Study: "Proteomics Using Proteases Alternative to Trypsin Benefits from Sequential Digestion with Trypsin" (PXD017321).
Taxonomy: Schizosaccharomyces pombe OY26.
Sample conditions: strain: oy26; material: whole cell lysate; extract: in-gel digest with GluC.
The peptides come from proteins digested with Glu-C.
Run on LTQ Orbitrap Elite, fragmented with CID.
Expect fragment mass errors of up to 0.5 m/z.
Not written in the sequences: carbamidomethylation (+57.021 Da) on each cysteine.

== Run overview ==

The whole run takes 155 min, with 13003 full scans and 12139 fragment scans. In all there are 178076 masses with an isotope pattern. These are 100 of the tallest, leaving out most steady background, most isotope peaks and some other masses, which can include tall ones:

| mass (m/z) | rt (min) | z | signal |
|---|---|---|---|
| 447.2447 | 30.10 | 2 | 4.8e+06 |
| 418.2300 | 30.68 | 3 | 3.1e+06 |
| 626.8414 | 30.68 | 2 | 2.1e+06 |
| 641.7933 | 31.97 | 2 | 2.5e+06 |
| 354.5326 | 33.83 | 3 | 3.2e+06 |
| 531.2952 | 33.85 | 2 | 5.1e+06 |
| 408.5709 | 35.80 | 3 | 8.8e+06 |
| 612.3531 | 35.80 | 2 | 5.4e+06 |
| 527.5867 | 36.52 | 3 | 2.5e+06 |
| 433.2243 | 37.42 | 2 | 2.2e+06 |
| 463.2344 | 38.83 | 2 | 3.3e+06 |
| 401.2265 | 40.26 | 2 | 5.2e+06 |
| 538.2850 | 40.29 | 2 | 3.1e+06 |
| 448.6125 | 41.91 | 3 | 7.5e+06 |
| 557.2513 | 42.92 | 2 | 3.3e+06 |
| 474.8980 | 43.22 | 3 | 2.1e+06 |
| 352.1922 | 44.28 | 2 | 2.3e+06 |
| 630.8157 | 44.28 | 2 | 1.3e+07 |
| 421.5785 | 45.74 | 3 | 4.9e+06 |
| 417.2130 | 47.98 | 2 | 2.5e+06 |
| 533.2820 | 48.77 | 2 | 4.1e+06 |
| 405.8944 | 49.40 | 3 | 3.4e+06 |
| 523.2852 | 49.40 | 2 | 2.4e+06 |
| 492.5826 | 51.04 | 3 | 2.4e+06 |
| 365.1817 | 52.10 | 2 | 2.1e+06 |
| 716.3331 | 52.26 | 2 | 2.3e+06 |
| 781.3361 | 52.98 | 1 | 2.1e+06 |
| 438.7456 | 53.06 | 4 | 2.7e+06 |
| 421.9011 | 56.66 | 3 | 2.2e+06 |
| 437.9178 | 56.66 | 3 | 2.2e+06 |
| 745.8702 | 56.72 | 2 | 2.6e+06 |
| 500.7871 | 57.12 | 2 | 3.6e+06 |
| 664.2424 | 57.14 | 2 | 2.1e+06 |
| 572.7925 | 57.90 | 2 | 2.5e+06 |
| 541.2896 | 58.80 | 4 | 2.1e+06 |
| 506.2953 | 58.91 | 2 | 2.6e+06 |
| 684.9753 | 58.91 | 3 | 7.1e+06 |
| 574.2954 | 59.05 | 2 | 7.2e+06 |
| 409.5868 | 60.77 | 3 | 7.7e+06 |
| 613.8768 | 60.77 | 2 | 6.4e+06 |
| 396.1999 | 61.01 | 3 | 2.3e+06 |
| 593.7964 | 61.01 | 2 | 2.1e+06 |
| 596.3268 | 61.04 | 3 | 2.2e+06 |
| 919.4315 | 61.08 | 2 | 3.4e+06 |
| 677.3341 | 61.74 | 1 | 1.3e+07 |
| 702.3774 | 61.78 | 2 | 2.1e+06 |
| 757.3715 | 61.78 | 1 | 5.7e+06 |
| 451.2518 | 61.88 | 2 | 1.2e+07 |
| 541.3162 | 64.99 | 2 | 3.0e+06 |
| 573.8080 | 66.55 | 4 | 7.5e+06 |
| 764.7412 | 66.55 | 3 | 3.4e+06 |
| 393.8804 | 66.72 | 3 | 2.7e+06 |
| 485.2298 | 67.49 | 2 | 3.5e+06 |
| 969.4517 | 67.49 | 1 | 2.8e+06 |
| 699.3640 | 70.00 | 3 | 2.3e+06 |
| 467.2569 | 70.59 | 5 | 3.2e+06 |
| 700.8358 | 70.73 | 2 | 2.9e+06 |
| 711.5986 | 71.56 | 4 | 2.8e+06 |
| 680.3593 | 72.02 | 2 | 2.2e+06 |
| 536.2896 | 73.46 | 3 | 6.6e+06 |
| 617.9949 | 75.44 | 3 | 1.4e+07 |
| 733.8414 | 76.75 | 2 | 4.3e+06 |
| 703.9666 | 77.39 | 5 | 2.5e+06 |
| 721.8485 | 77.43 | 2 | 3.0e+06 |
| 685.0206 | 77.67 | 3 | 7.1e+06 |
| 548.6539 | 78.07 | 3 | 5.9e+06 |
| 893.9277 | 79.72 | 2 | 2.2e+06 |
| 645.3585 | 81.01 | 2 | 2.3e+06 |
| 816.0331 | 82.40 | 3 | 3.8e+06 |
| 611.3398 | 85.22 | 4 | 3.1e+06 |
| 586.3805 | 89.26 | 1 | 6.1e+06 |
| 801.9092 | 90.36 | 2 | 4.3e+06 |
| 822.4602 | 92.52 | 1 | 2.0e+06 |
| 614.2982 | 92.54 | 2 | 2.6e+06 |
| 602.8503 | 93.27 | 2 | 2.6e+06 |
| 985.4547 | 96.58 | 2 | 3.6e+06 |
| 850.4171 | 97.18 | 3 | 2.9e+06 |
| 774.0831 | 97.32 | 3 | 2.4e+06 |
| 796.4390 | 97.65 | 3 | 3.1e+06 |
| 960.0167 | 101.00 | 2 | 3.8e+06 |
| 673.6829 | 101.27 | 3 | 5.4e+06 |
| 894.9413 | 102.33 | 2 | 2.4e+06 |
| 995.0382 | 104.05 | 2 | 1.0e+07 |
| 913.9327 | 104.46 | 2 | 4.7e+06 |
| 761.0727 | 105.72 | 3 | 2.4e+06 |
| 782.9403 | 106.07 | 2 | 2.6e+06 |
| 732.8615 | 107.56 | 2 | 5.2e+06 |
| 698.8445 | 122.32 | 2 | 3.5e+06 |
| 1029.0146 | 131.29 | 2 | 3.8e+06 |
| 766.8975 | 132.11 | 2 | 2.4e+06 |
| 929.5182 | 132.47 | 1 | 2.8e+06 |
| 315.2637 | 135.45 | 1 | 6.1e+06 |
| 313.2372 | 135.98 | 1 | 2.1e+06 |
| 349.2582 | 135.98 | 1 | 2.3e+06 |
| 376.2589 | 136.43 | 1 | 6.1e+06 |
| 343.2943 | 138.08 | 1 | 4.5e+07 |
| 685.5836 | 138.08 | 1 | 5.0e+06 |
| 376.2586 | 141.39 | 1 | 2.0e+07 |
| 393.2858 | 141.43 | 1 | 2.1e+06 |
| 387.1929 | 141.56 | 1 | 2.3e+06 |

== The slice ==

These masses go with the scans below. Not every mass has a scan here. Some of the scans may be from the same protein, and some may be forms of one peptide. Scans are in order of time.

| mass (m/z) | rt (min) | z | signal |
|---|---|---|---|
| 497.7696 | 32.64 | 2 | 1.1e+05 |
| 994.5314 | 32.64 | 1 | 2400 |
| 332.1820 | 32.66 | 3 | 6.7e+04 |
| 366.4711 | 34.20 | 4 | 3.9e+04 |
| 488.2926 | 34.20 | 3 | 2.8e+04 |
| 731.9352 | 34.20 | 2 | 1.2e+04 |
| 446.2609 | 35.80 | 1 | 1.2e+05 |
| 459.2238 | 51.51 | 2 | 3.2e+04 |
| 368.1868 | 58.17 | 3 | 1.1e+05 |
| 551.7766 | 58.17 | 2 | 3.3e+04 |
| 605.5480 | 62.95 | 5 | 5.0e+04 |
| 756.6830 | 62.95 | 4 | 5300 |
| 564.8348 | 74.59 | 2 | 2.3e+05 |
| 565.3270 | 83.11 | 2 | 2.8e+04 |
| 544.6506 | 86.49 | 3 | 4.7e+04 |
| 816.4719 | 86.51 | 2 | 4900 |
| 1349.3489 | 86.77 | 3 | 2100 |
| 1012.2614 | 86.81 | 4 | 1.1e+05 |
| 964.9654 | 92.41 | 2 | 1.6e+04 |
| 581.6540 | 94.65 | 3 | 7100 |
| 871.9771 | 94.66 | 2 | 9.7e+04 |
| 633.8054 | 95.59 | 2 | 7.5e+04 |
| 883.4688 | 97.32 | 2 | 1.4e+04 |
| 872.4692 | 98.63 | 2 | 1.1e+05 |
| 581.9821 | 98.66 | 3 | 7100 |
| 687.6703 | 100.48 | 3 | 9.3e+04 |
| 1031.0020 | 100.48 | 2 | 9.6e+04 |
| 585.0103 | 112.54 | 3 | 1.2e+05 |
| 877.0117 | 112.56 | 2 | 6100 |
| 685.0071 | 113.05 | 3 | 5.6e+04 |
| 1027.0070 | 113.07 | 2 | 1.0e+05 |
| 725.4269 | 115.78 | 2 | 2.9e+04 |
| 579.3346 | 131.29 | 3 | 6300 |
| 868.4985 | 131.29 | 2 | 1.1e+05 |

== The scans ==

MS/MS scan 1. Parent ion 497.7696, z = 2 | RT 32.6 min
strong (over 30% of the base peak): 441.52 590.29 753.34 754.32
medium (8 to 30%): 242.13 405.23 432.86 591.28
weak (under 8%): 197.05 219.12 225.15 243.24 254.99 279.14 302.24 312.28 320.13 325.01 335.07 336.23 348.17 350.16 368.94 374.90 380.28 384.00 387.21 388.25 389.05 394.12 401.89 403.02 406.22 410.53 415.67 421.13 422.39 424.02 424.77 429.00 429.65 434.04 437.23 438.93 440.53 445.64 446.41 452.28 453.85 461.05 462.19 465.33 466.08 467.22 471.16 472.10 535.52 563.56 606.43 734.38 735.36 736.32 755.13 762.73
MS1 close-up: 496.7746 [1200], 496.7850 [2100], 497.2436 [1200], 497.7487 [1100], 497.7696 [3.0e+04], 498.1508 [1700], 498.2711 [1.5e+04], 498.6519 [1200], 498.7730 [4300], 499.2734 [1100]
Possible identities:
  LKYTNRAE: high, 99%
From: Tryptophan synthase (trp2, O13831)
Peak annotations:
  219.12 y2
  225.15 b2-NH3
  242.13 b2
  387.21 b3-H2O
  405.23 b3
  406.22 b3 13C
  441.52 y7 2+
  472.10 y4-NH3
  590.29 y5
  591.28 y5 13C
  735.36 y6-H2O
  753.34 y6
  754.32 y6 13C

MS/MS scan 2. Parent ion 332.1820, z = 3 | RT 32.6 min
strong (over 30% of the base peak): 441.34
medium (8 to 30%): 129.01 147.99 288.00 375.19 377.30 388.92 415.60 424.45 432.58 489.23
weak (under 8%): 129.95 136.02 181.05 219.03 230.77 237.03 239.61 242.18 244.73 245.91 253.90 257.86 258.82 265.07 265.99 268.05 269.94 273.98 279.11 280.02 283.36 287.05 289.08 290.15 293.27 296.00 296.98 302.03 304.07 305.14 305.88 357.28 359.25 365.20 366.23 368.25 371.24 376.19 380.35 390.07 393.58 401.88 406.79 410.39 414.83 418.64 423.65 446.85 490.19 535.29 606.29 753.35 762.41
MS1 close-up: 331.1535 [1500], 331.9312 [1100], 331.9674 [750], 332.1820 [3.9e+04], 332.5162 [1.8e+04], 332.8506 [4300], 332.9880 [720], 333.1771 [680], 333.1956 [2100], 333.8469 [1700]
The same neutral mass as scan 1, at another charge and at about the same time. Recurring here: that scan's b2, y2, y6 and y7 2+.
Possible identities:
  LKYTNRAE: high, 99%
From: Tryptophan synthase (trp2, O13831)
Peak annotations:
  136.02 Imm-Y
  147.99 y1
  219.03 y2
  242.18 b2
  375.19 y3
  376.19 y3 13C
  377.30 y6 2+ or a3
  388.92 b6 2+
  415.60 b7-H2O 2+ or b7-NH3 2+
  424.45 b7 2+
  432.58 y7-H2O 2+ or y7-NH3 2+
  441.34 y7 2+
  489.23 y4
  490.19 y4 13C
  753.35 y6

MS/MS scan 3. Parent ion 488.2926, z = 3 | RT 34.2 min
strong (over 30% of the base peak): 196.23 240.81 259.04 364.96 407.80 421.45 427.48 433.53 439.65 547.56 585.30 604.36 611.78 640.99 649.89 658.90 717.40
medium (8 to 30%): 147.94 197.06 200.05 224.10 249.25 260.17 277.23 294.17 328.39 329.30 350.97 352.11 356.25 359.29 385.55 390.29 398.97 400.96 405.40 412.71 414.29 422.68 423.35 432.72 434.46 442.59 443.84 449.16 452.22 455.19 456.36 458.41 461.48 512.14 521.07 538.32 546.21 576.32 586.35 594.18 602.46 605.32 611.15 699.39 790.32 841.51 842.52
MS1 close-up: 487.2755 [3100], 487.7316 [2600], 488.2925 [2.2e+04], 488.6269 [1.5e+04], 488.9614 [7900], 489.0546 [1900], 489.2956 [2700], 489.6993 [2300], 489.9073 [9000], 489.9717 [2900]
Possible identities:
  QIKKTFLKAKEE: high, 99%
From: Tryptophan synthase (trp2, O13831)
Peak annotations:
  147.94 y1
  224.10 b2-H2O
  277.23 y2
  359.29 y6 2+
  405.40 y3
  421.45 b7-H2O 2+
  432.72 y7 2+
  547.56 y9 2+
  594.18 b10 2+
  604.36 y5
  605.32 y5 13C
  611.78 y10 2+
  717.40 y6

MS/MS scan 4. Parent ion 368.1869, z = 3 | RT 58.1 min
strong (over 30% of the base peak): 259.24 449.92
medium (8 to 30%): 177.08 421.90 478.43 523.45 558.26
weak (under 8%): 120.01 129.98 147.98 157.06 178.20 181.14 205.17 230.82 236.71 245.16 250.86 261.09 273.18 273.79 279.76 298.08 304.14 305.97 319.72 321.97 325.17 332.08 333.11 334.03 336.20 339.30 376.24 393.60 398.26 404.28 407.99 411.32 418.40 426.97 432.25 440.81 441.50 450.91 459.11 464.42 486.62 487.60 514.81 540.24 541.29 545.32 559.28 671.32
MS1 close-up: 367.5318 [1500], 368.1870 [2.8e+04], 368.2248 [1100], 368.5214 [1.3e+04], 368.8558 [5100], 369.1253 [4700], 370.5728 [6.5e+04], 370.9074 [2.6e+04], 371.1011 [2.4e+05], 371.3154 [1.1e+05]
Possible identities:
  GFRALCHLE: high, 99%
From: Tryptophan synthase (trp2, O13831)
Peak annotations:
  120.01 Imm-F
  147.98 y1
  177.08 a2
  205.17 b2
  261.09 y2
  273.18 b5 2+
  279.76 y4 2+
  336.20 y5 2+
  398.26 y3
  421.90 b7 2+
  432.25 b4
  449.92 y7 2+
  478.43 b8 2+
  523.45 y8 2+
  540.24 y4-H2O
  558.26 y4
  559.28 y4 13C
  671.32 y5

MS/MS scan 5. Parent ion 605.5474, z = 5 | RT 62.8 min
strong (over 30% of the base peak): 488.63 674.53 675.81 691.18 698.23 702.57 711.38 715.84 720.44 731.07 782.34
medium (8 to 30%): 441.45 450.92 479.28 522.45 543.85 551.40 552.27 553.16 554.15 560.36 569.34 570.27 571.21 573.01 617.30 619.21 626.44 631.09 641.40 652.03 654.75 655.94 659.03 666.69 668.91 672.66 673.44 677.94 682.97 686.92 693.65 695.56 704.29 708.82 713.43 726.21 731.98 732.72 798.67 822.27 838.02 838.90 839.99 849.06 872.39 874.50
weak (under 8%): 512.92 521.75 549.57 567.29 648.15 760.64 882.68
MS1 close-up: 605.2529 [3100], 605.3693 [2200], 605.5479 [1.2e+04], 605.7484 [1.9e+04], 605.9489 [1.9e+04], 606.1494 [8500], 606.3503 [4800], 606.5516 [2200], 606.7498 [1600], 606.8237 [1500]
Possible identities:
  LAKKLPKDKDIVITISGRGDKDVQSVAE: fairly high, 90%
From: Tryptophan synthase (trp2, O13831)
Peak annotations:
  441.45 b4
  674.53 y13 2+
  675.81 b12 2+
  731.07 y14 2+
  782.34 b14 2+
  838.02 y16 2+
  882.68 b16 2+

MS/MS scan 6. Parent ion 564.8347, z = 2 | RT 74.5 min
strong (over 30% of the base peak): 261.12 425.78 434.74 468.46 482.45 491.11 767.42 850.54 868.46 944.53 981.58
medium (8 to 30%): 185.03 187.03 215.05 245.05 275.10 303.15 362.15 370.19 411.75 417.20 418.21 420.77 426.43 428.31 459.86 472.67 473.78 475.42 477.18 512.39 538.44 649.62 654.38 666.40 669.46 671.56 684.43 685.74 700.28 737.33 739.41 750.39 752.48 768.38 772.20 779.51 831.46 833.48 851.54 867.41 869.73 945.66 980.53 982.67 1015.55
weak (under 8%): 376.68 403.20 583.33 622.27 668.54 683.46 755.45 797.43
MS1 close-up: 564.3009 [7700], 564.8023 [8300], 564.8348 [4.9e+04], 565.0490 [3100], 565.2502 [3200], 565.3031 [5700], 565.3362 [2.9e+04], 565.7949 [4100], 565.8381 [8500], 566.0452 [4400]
Possible identities:
  IALKNNITLE: high, 99%
From: Tryptophan synthase (trp2, O13831)
Peak annotations:
  185.03 b2
  261.12 y2
  362.15 y3
  434.74 b8 2+
  654.38 b6
  739.41 a7
  750.39 b7-NH3
  767.42 b7
  768.38 b7 13C
  831.46 y7
  850.54 b8-H2O
  851.54 b8-H2O 13C
  868.46 b8
  944.53 y8
  945.66 y8 13C
  981.58 b9
  982.67 b9 13C
  1015.55 y9

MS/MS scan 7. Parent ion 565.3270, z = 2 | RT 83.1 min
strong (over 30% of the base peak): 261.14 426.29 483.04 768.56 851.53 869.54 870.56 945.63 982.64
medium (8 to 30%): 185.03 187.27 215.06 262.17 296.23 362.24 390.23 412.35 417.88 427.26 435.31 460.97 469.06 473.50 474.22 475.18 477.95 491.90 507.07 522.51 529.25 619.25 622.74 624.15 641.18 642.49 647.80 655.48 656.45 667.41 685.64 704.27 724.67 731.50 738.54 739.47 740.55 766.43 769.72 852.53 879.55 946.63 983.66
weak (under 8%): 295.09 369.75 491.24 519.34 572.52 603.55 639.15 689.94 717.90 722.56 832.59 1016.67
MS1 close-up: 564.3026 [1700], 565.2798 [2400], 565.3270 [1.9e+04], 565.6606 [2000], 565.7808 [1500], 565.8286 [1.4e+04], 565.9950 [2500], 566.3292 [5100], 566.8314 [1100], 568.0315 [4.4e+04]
Compared with scan 6, this peptide measures about 0.98 Da heavier. Recurring here: that scan's b2, y2 and y3.
Possible identities:
  IALKNN[Deamidated]ITLE: medium, 70%
  IALKN[Deamidated]NITLE: very low, 25%
Positional isomers that this scan does not fully resolve.
From: Tryptophan synthase (trp2, O13831)
Peak annotations (first sequence):
  185.03 b2
  261.14 y2
  362.24 y3
  426.29 b4
  427.26 b4 13C
  473.50 y8 2+
  475.18 y4
  522.51 b5-H2O
  572.52 y5-H2O
  655.48 b6
  656.45 b6 13C
  704.27 y6
  768.56 b7
  769.72 b7 13C
  832.59 y7
  851.53 b8-H2O
  869.54 b8
  870.56 b8 13C
  945.63 y8
  946.63 y8 13C
  982.64 b9
  983.66 b9 13C
  1016.67 y9

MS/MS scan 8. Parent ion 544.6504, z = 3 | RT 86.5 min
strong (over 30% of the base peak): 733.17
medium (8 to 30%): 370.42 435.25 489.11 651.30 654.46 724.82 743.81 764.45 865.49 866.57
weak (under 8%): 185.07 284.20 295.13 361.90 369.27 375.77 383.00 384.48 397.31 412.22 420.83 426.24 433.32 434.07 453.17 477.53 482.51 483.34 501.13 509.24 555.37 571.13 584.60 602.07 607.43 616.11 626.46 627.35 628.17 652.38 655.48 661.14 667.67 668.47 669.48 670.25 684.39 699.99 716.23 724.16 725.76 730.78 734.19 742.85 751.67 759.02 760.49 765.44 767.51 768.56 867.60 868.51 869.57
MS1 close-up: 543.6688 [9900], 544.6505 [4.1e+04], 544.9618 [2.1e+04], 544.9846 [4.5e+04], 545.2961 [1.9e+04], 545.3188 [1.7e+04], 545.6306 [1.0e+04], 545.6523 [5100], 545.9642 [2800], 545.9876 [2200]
Against scan 6, this peptide measures about 503.27 Da heavier. Shared peaks include scan 6's b2, b6 and b7. Shifted by that mass: scan 6's y2 to 764.45 (y6 here), y3 to 865.49 (y7 here).
Possible identities:
  IALKNNITLEKVFE: high, 99%
From: Tryptophan synthase (trp2, O13831)
Peak annotations:
  185.07 b2
  295.13 y2
  433.32 y7 2+
  435.25 b8 2+
  651.30 y5
  652.38 y5 13C
  654.46 b6
  655.48 b6 13C
  669.48 b12 2+
  724.82 y12 2+
  764.45 y6
  765.44 y6 13C
  767.51 b7
  865.49 y7
  866.57 y7 13C

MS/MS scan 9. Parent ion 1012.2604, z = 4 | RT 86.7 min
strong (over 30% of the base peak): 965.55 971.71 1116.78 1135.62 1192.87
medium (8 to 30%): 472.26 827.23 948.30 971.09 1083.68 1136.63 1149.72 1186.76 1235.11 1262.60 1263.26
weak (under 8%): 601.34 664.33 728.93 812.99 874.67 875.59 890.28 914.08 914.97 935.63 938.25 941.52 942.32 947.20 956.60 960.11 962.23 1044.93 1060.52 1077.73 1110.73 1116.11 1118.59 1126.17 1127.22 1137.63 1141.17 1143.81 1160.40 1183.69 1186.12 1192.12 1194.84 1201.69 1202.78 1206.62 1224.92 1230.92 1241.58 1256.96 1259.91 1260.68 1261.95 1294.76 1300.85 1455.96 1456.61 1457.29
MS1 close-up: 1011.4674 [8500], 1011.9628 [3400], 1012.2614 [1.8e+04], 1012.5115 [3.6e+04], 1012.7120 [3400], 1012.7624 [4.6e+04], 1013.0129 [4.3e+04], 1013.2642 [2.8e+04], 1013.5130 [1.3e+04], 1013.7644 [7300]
Possible identities:
  YCKYLTKEDPSAPVPKQFQSGGSVATAPPAAVVEPINE: fairly high, 90%
From: Tryptophan synthase (trp2, O13831)
Peak annotations:
  472.26 y4
  827.23 b14 2+
  941.52 y9
  1083.68 b31 3+
  1118.59 y11-NH3
  1135.62 y11
  1136.63 y11 13C
  1201.69 b9
  1202.78 b9 13C
  1206.62 y12
  1262.60 b36 3+
  1456.61 b12

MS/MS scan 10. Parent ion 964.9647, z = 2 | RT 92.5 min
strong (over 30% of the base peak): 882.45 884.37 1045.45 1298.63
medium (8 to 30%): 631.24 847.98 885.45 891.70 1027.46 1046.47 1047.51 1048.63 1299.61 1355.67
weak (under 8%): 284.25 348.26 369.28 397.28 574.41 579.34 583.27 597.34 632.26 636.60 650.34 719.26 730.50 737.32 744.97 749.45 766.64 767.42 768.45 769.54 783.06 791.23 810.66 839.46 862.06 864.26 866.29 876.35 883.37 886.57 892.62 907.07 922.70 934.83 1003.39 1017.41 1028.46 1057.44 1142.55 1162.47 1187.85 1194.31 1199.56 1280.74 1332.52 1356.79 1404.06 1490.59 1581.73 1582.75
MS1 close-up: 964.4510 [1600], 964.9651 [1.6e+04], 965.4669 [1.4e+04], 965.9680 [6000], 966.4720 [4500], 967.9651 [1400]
Possible identities:
  THSISAGLDYPGVGPELSE: high, 99%
From: Tryptophan synthase (trp2, O13831)
Peak annotations:
  348.26 y3
  574.41 y5
  579.34 b6-H2O
  597.34 b6
  631.24 y6
  632.26 y6 13C
  730.50 y7
  749.45 b8-H2O
  767.42 b8
  768.45 b8 13C
  847.98 b17 2+
  882.45 b9
  883.37 b9 13C
  884.37 y9
  885.45 y9 13C
  891.70 b18 2+
  1027.46 b10-H2O
  1028.46 b10-H2O 13C
  1045.45 b10
  1046.47 b10 13C
  1047.51 y10
  1048.63 y10 13C
  1142.55 b11
  1162.47 y11
  1199.56 b12
  1280.74 b13-H2O
  1298.63 b13
  1299.61 b13 13C
  1355.67 b14
  1356.79 b14 13C
  1581.73 b16
  1582.75 b16 13C

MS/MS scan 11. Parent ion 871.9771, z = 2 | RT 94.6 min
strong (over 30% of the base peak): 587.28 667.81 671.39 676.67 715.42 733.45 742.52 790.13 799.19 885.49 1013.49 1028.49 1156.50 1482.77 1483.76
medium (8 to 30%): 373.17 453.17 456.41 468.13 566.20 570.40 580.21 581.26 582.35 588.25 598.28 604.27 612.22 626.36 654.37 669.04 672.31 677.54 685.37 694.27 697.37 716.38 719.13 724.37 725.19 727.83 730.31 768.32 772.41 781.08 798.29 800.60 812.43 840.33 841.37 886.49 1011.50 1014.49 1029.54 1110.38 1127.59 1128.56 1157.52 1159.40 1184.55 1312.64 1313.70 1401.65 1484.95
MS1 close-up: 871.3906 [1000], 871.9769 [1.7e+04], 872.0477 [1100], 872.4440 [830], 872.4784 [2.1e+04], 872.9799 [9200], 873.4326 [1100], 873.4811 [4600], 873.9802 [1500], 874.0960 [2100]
Possible identities:
  TIKIMQGLQNGGAGIIE: high, 99%
From: Tryptophan synthase (trp2, O13831)
Peak annotations:
  456.41 b4
  587.28 b5
  588.25 b5 13C
  598.28 y7-H2O
  685.37 b14 2+
  697.37 b6-H2O
  715.42 b6
  716.38 b6 13C
  730.31 y8
  772.41 b7
  840.33 y9-H2O
  885.49 b8
  886.49 b8 13C
  1011.50 y11-NH3
  1013.49 b9
  1014.49 b9 13C
  1028.49 y11
  1029.54 y11 13C
  1127.59 b10
  1128.56 b10 13C
  1156.50 y12
  1157.52 y12 13C
  1184.55 b11
  1312.64 b13
  1482.77 b15
  1483.76 b15 13C

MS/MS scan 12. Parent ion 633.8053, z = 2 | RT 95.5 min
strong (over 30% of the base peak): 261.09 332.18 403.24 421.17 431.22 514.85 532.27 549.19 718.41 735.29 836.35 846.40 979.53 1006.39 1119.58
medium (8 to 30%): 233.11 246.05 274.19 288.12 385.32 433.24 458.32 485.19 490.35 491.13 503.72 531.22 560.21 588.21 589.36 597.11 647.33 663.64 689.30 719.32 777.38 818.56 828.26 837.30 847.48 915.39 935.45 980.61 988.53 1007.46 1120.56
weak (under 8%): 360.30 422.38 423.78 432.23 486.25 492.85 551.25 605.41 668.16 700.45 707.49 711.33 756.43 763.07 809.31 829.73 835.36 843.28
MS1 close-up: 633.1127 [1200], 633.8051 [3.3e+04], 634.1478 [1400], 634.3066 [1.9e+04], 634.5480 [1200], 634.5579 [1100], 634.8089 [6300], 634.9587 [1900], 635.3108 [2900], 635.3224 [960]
Possible identities:
  FIAVTDAQCLE: high, 98%
From: Tryptophan synthase (trp2, O13831)
Peak annotations:
  233.11 a2
  261.09 y2 or b2
  332.18 b3
  421.17 y3
  431.22 b4
  432.23 b4 13C
  531.22 y4-H2O
  532.27 b5
  549.19 y4
  647.33 b6
  700.45 b7-H2O
  718.41 b7
  719.32 b7 13C
  735.29 y6
  836.35 y7
  837.30 y7 13C
  846.40 b8
  847.48 b8 13C
  935.45 y8
  1006.39 y9
  1007.46 y9 13C
  1119.58 y10
  1120.56 y10 13C

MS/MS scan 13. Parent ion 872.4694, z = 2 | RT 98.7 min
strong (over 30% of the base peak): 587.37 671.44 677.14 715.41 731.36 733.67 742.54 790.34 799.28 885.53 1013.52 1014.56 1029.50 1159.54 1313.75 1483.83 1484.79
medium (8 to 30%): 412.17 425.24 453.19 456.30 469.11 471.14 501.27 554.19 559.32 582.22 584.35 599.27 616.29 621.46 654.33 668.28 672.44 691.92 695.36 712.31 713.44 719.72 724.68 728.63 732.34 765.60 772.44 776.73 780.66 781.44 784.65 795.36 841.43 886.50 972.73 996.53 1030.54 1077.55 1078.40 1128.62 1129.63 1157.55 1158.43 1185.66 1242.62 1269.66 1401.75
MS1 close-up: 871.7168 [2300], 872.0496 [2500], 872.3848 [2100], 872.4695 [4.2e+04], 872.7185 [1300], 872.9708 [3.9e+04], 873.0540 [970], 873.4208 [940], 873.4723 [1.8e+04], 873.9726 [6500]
Relative to scan 11, the neutral mass is about 0.98 Da heavier. The peaks in common include scan 11's b4, b5, b6, b7, b8 and b9.
Possible identities:
  TIKIMQGLQN[Deamidated]GGAGIIE: high, 98%
From: Tryptophan synthase (trp2, O13831)
Peak annotations:
  456.30 b4
  559.32 y6
  587.37 b5
  616.29 y7
  715.41 b6
  731.36 y8
  732.34 y8 13C
  742.54 b15 2+
  765.60 y15 2+
  772.44 b7
  841.43 y9-H2O
  885.53 b8
  886.50 b8 13C
  996.53 b9-NH3
  1013.52 b9
  1014.56 b9 13C
  1029.50 y11
  1030.54 y11 13C
  1128.62 b10
  1129.63 b10 13C
  1157.55 y12
  1158.43 y12 13C
  1185.66 b11
  1242.62 b12
  1313.75 b13
  1401.75 y14
  1483.83 b15
  1484.79 b15 13C

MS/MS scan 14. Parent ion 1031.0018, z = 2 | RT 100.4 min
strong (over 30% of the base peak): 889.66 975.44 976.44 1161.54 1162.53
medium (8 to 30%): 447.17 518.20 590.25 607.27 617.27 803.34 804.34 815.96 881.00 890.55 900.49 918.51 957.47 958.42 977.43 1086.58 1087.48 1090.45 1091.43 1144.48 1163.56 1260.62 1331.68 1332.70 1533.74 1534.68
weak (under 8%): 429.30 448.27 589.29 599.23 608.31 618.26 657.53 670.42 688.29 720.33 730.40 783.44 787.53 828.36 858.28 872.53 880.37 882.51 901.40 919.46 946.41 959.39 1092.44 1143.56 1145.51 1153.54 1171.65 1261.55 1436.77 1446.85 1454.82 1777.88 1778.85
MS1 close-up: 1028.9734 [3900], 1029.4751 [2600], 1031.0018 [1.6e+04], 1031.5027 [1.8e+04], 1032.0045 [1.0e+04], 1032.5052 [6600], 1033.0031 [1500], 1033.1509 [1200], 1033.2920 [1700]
Possible identities:
  LGIPFSDAVADGPTICKGNE: high, 99%
From: Tryptophan synthase (trp2, O13831)
Peak annotations:
  429.30 y4-H2O
  447.17 y4
  448.27 y4 13C
  589.29 y5-H2O
  590.25 y5-NH3
  607.27 y5
  608.31 y5 13C
  720.33 y6
  730.40 b7
  783.44 b8-H2O
  803.34 y7-H2O
  872.53 a9
  882.51 b9-H2O
  889.66 y17 2+
  900.49 b9
  918.51 y8
  919.46 y8 13C
  957.47 y9-H2O or b19 2+
  958.42 y9-NH3
  959.39 y9-NH3 13C
  975.44 y9
  976.44 y9 13C
  1086.58 b11
  1090.45 y10
  1091.43 y10 13C
  1144.48 y11-NH3
  1145.51 y11-NH3 13C
  1161.54 y11
  1162.53 y11 13C
  1260.62 y12
  1261.55 y12 13C
  1331.68 y13
  1332.70 y13 13C
  1436.77 b15-H2O
  1454.82 b15
  1533.74 y15
  1534.68 y15 13C
  1777.88 y17
  1778.85 y17 13C

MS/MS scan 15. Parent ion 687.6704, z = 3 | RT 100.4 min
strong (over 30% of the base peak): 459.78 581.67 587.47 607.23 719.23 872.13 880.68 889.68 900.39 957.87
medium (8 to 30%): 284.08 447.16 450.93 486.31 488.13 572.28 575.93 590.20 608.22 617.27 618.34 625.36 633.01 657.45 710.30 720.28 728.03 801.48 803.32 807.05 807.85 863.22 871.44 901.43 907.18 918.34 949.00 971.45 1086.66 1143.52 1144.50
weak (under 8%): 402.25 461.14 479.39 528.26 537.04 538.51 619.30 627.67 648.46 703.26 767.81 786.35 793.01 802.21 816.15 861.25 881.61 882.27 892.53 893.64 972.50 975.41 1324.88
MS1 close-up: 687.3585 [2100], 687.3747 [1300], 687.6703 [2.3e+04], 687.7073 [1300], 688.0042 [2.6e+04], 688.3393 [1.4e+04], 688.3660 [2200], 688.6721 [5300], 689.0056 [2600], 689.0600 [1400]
The same neutral mass as scan 14, in a different charge state and at about the same time. Shared peaks include that scan's y4, y5, y6, y8, y9 and y17 2+.
Possible identities:
  LGIPFSDAVADGPTICKGNE: high, 99%
From: Tryptophan synthase (trp2, O13831)
Peak annotations:
  284.08 b3
  447.16 y4
  459.78 y8 2+
  486.31 b10 2+
  488.13 y9 2+
  528.26 b5
  572.28 b12 2+ or y11-H2O 2+
  581.67 y11 2+
  590.20 y5-NH3
  607.23 y5
  608.22 y5 13C
  657.45 y13-H2O 2+
  703.26 y6-NH3
  720.28 y6
  728.03 b15 2+
  767.81 y15 2+
  801.48 b8
  803.32 y7-H2O
  872.13 b17 2+
  889.68 y17 2+
  900.39 b9 or b18 2+
  918.34 y8
  957.87 b19 2+
  971.45 b10
  972.50 b10 13C
  975.41 y9
  1143.52 b12
  1144.50 b12 13C

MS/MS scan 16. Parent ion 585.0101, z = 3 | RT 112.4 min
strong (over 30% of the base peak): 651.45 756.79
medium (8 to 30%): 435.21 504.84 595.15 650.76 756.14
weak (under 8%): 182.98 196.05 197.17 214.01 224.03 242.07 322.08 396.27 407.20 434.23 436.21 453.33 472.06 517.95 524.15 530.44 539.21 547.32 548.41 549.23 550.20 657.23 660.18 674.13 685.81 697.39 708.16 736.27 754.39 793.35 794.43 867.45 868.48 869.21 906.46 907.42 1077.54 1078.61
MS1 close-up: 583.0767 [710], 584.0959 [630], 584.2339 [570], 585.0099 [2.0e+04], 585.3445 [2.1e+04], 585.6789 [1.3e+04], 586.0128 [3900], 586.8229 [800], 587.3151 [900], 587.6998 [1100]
Possible identities:
  QLPILGPKIGWDLRF: high, 99%
From: Tryptophan synthase (trp2, O13831)
Peak annotations:
  224.03 b2-H2O
  242.07 b2
  435.21 y3
  436.21 y3 13C
  504.84 y13 3+
  517.95 y8 2+
  547.32 b5-H2O
  550.20 y4
  595.15 y10 2+
  650.76 b12-H2O 2+
  651.45 y11 2+
  736.27 y5
  756.79 y13 2+
  793.35 y6
  906.46 y7
  907.42 y7 13C

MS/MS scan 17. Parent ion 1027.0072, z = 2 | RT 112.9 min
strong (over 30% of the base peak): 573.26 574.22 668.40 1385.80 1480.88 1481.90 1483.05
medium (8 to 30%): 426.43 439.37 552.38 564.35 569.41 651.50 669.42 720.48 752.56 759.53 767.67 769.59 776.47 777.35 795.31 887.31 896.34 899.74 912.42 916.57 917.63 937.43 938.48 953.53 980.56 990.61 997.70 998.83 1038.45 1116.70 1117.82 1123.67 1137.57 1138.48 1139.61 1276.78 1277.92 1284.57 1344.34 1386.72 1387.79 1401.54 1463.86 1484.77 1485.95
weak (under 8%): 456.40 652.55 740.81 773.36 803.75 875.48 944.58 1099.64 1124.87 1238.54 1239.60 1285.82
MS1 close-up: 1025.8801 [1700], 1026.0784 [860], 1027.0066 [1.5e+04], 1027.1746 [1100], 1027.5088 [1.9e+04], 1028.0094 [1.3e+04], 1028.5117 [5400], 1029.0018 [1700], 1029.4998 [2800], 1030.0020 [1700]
Possible identities:
  NKNVLVTFVTCGFPNVDE: high, 99%
From: Tryptophan synthase (trp2, O13831)
Peak annotations:
  439.37 b4-NH3
  456.40 b4
  552.38 b5-NH3
  569.41 b5
  573.26 y5
  574.22 y5 13C
  651.50 b6-NH3
  668.40 b6
  669.42 b6 13C
  720.48 y6
  752.56 b7-NH3
  769.59 b7
  777.35 y7
  916.57 b8
  917.63 b8 13C
  937.43 y8
  938.48 y8 13C
  944.58 b17-H2O 2+
  953.53 b17 2+
  997.70 b9-H2O
  1038.45 y9
  1099.64 b10-NH3
  1116.70 b10
  1137.57 y10
  1138.48 y10 13C
  1276.78 b11
  1277.92 b11 13C
  1284.57 y11
  1385.80 y12
  1386.72 y12 13C
  1463.86 b13-NH3
  1480.88 b13
  1481.90 b13 13C
  1484.77 y13
  1485.95 y13 13C

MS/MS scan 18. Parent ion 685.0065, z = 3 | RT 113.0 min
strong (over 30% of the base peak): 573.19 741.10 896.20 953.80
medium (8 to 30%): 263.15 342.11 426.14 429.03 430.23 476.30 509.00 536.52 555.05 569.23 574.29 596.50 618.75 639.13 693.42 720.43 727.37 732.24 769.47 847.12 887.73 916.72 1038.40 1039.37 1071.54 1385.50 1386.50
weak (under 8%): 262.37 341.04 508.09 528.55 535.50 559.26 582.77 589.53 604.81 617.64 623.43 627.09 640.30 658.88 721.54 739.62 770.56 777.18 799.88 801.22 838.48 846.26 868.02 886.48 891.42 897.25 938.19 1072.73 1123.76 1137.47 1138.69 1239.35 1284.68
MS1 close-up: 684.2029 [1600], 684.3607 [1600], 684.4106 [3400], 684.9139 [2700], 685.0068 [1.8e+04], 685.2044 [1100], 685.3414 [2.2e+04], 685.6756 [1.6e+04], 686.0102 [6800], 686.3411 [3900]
Same neutral mass as scan 17, at another charge and at about the same time. The peaks in common include that scan's b17 2+, y5, y6, y7, y9, y10, y11 and y12.
Possible identities:
  NKNVLVTFVTCGFPNVDE: high, 99%
From: Tryptophan synthase (trp2, O13831)
Peak annotations:
  263.15 y2
  476.30 y4
  569.23 b5
  573.19 y5
  574.29 y5 13C
  639.13 b11 2+
  720.43 y6
  721.54 y6 13C
  732.24 b13-H2O 2+ or b13-NH3 2+
  741.10 b13 2+
  769.47 b7
  777.18 y7
  896.20 b16 2+
  916.72 b8
  953.80 b17 2+
  1038.40 y9
  1039.37 y9 13C
  1137.47 y10
  1284.68 y11
  1385.50 y12

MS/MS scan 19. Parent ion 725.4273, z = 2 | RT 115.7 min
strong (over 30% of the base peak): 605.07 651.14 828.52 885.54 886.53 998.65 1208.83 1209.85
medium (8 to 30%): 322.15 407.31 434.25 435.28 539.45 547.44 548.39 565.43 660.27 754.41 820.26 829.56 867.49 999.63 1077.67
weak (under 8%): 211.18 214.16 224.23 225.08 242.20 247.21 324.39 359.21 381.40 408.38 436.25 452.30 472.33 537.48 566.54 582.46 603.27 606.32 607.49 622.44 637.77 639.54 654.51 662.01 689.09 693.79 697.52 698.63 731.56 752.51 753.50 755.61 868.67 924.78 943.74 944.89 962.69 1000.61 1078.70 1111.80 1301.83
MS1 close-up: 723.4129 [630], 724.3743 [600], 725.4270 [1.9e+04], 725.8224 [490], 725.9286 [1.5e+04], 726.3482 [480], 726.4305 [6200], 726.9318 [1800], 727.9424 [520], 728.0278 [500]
Relative to scan 16, the neutral mass is about 303.17 Da lighter. The peaks in common include scan 16's b2. Moved by the same mass, divided by the ion's charge: scan 16's y4 to 247.21 (y2 here), y7 to 603.27 (y5 here), y13 2+ to 605.07 (y11 2+ here).
Possible identities:
  QLPILGPKIGWDL: high, 99%
From: Tryptophan synthase (trp2, O13831)
Peak annotations:
  214.16 a2
  224.23 b2-H2O
  242.20 b2
  247.21 y2
  322.15 b3-NH3
  434.25 b4-H2O or y8-H2O 2+
  452.30 b4
  537.48 a5
  547.44 b5-H2O
  548.39 b5-NH3
  565.43 b5
  566.54 b5 13C
  603.27 y5
  605.07 y11 2+
  622.44 b6
  660.27 b12 2+
  731.56 y6
  828.52 y7
  867.49 y8-H2O
  868.67 y8-H2O 13C
  885.54 y8
  886.53 y8 13C
  943.74 b9-NH3
  944.89 b9-NH3 13C
  998.65 y9
  999.63 y9 13C
  1111.80 y10
  1208.83 y11
  1209.85 y11 13C
  1301.83 b12-NH3

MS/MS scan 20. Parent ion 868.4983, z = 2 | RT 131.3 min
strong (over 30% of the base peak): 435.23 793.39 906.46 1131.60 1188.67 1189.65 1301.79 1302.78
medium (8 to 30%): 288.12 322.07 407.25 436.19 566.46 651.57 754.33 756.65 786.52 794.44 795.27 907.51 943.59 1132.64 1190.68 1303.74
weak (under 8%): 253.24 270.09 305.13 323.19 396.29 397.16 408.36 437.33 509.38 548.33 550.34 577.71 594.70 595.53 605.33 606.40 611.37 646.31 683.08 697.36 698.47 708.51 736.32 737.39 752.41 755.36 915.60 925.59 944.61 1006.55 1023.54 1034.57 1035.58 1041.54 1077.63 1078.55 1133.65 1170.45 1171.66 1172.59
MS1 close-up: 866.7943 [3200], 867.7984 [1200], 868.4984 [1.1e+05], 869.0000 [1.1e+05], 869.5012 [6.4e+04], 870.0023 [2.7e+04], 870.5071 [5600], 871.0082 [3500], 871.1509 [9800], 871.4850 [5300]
Relative to scan 16, the neutral mass is about 17.03 Da lighter. The peaks in common include that scan's y4, y5, y6, y7 and y13 2+.
Possible identities:
  [Gln->pyro-Glu]-QLPILGPKIGWDLRF: high, 99%
From: Tryptophan synthase (trp2, O13831)
Peak annotations:
  322.07 y2 or b3
  407.25 a4
  435.23 y3 or b4
  548.33 b5
  550.34 y4
  566.46 y9 2+
  605.33 b6
  651.57 y11 2+ or b12 2+
  736.32 y5
  756.65 y13 2+
  793.39 y6
  794.44 y6 13C
  906.46 y7
  907.51 y7 13C
  915.60 a9
  925.59 b9-H2O
  943.59 b9
  944.61 b9 13C
  1034.57 y8
  1035.58 y8 13C
  1131.60 y9
  1132.64 y9 13C
  1171.66 y10-NH3
  1172.59 y10-NH3 13C
  1188.67 y10
  1189.65 y10 13C
  1301.79 y11
  1302.78 y11 13C

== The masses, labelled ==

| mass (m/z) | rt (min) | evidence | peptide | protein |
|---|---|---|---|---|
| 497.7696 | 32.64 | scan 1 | LKYTNRAE | trp2 |
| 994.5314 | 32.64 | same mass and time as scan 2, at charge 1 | LKYTNRAE | trp2 |
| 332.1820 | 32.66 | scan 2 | LKYTNRAE | trp2 |
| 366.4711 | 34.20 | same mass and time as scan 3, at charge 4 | QIKKTFLKAKEE | trp2 |
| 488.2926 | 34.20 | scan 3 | QIKKTFLKAKEE | trp2 |
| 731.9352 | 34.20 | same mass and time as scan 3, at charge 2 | QIKKTFLKAKEE | trp2 |
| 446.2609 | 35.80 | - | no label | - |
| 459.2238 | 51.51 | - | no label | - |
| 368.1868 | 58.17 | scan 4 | GFRALCHLE | trp2 |
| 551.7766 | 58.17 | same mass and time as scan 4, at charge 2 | GFRALCHLE | trp2 |
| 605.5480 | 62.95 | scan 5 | LAKKLPKDKDIVITISGRGDKDVQSVAE | trp2 |
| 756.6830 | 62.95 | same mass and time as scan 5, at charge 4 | LAKKLPKDKDIVITISGRGDKDVQSVAE | trp2 |
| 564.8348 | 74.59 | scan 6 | IALKNNITLE | trp2 |
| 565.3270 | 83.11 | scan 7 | IALKNN[Deamidated]ITLE (site uncertain) | trp2 |
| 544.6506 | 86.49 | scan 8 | IALKNNITLEKVFE | trp2 |
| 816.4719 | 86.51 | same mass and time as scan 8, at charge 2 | IALKNNITLEKVFE | trp2 |
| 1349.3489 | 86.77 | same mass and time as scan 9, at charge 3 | YCKYLTKEDPSAPVPKQFQSGGSVATAPPAAVVEPINE | trp2 |
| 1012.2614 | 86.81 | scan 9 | YCKYLTKEDPSAPVPKQFQSGGSVATAPPAAVVEPINE | trp2 |
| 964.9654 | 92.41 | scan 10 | THSISAGLDYPGVGPELSE | trp2 |
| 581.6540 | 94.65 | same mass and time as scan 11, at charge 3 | TIKIMQGLQNGGAGIIE | trp2 |
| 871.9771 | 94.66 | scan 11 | TIKIMQGLQNGGAGIIE | trp2 |
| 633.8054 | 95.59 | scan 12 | FIAVTDAQCLE | trp2 |
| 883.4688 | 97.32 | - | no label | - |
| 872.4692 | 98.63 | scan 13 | TIKIMQGLQN[Deamidated]GGAGIIE | trp2 |
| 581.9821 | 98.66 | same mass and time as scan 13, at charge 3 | TIKIMQGLQN[Deamidated]GGAGIIE | trp2 |
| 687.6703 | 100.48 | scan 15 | LGIPFSDAVADGPTICKGNE | trp2 |
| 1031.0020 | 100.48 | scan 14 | LGIPFSDAVADGPTICKGNE | trp2 |
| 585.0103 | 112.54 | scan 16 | QLPILGPKIGWDLRF | trp2 |
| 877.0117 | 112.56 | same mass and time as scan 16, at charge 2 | QLPILGPKIGWDLRF | trp2 |
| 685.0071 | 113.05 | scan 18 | NKNVLVTFVTCGFPNVDE | trp2 |
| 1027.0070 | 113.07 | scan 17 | NKNVLVTFVTCGFPNVDE | trp2 |
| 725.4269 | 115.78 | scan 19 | QLPILGPKIGWDL | trp2 |
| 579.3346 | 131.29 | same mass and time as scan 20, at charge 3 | [Gln->pyro-Glu]-QLPILGPKIGWDLRF | trp2 |
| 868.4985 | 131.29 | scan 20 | [Gln->pyro-Glu]-QLPILGPKIGWDLRF | trp2 |

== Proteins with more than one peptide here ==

- Scans 1, 2, 3, 4, 5, 6, 7, 8, 9, 10, 11, 12, 13, 14, 15, 16, 17, 18, 19 and 20: 14 peptides of Tryptophan synthase (trp2, O13831). These scans cover residues 4-84, 259-296, 591-637 and 655-697 of its 697 residues.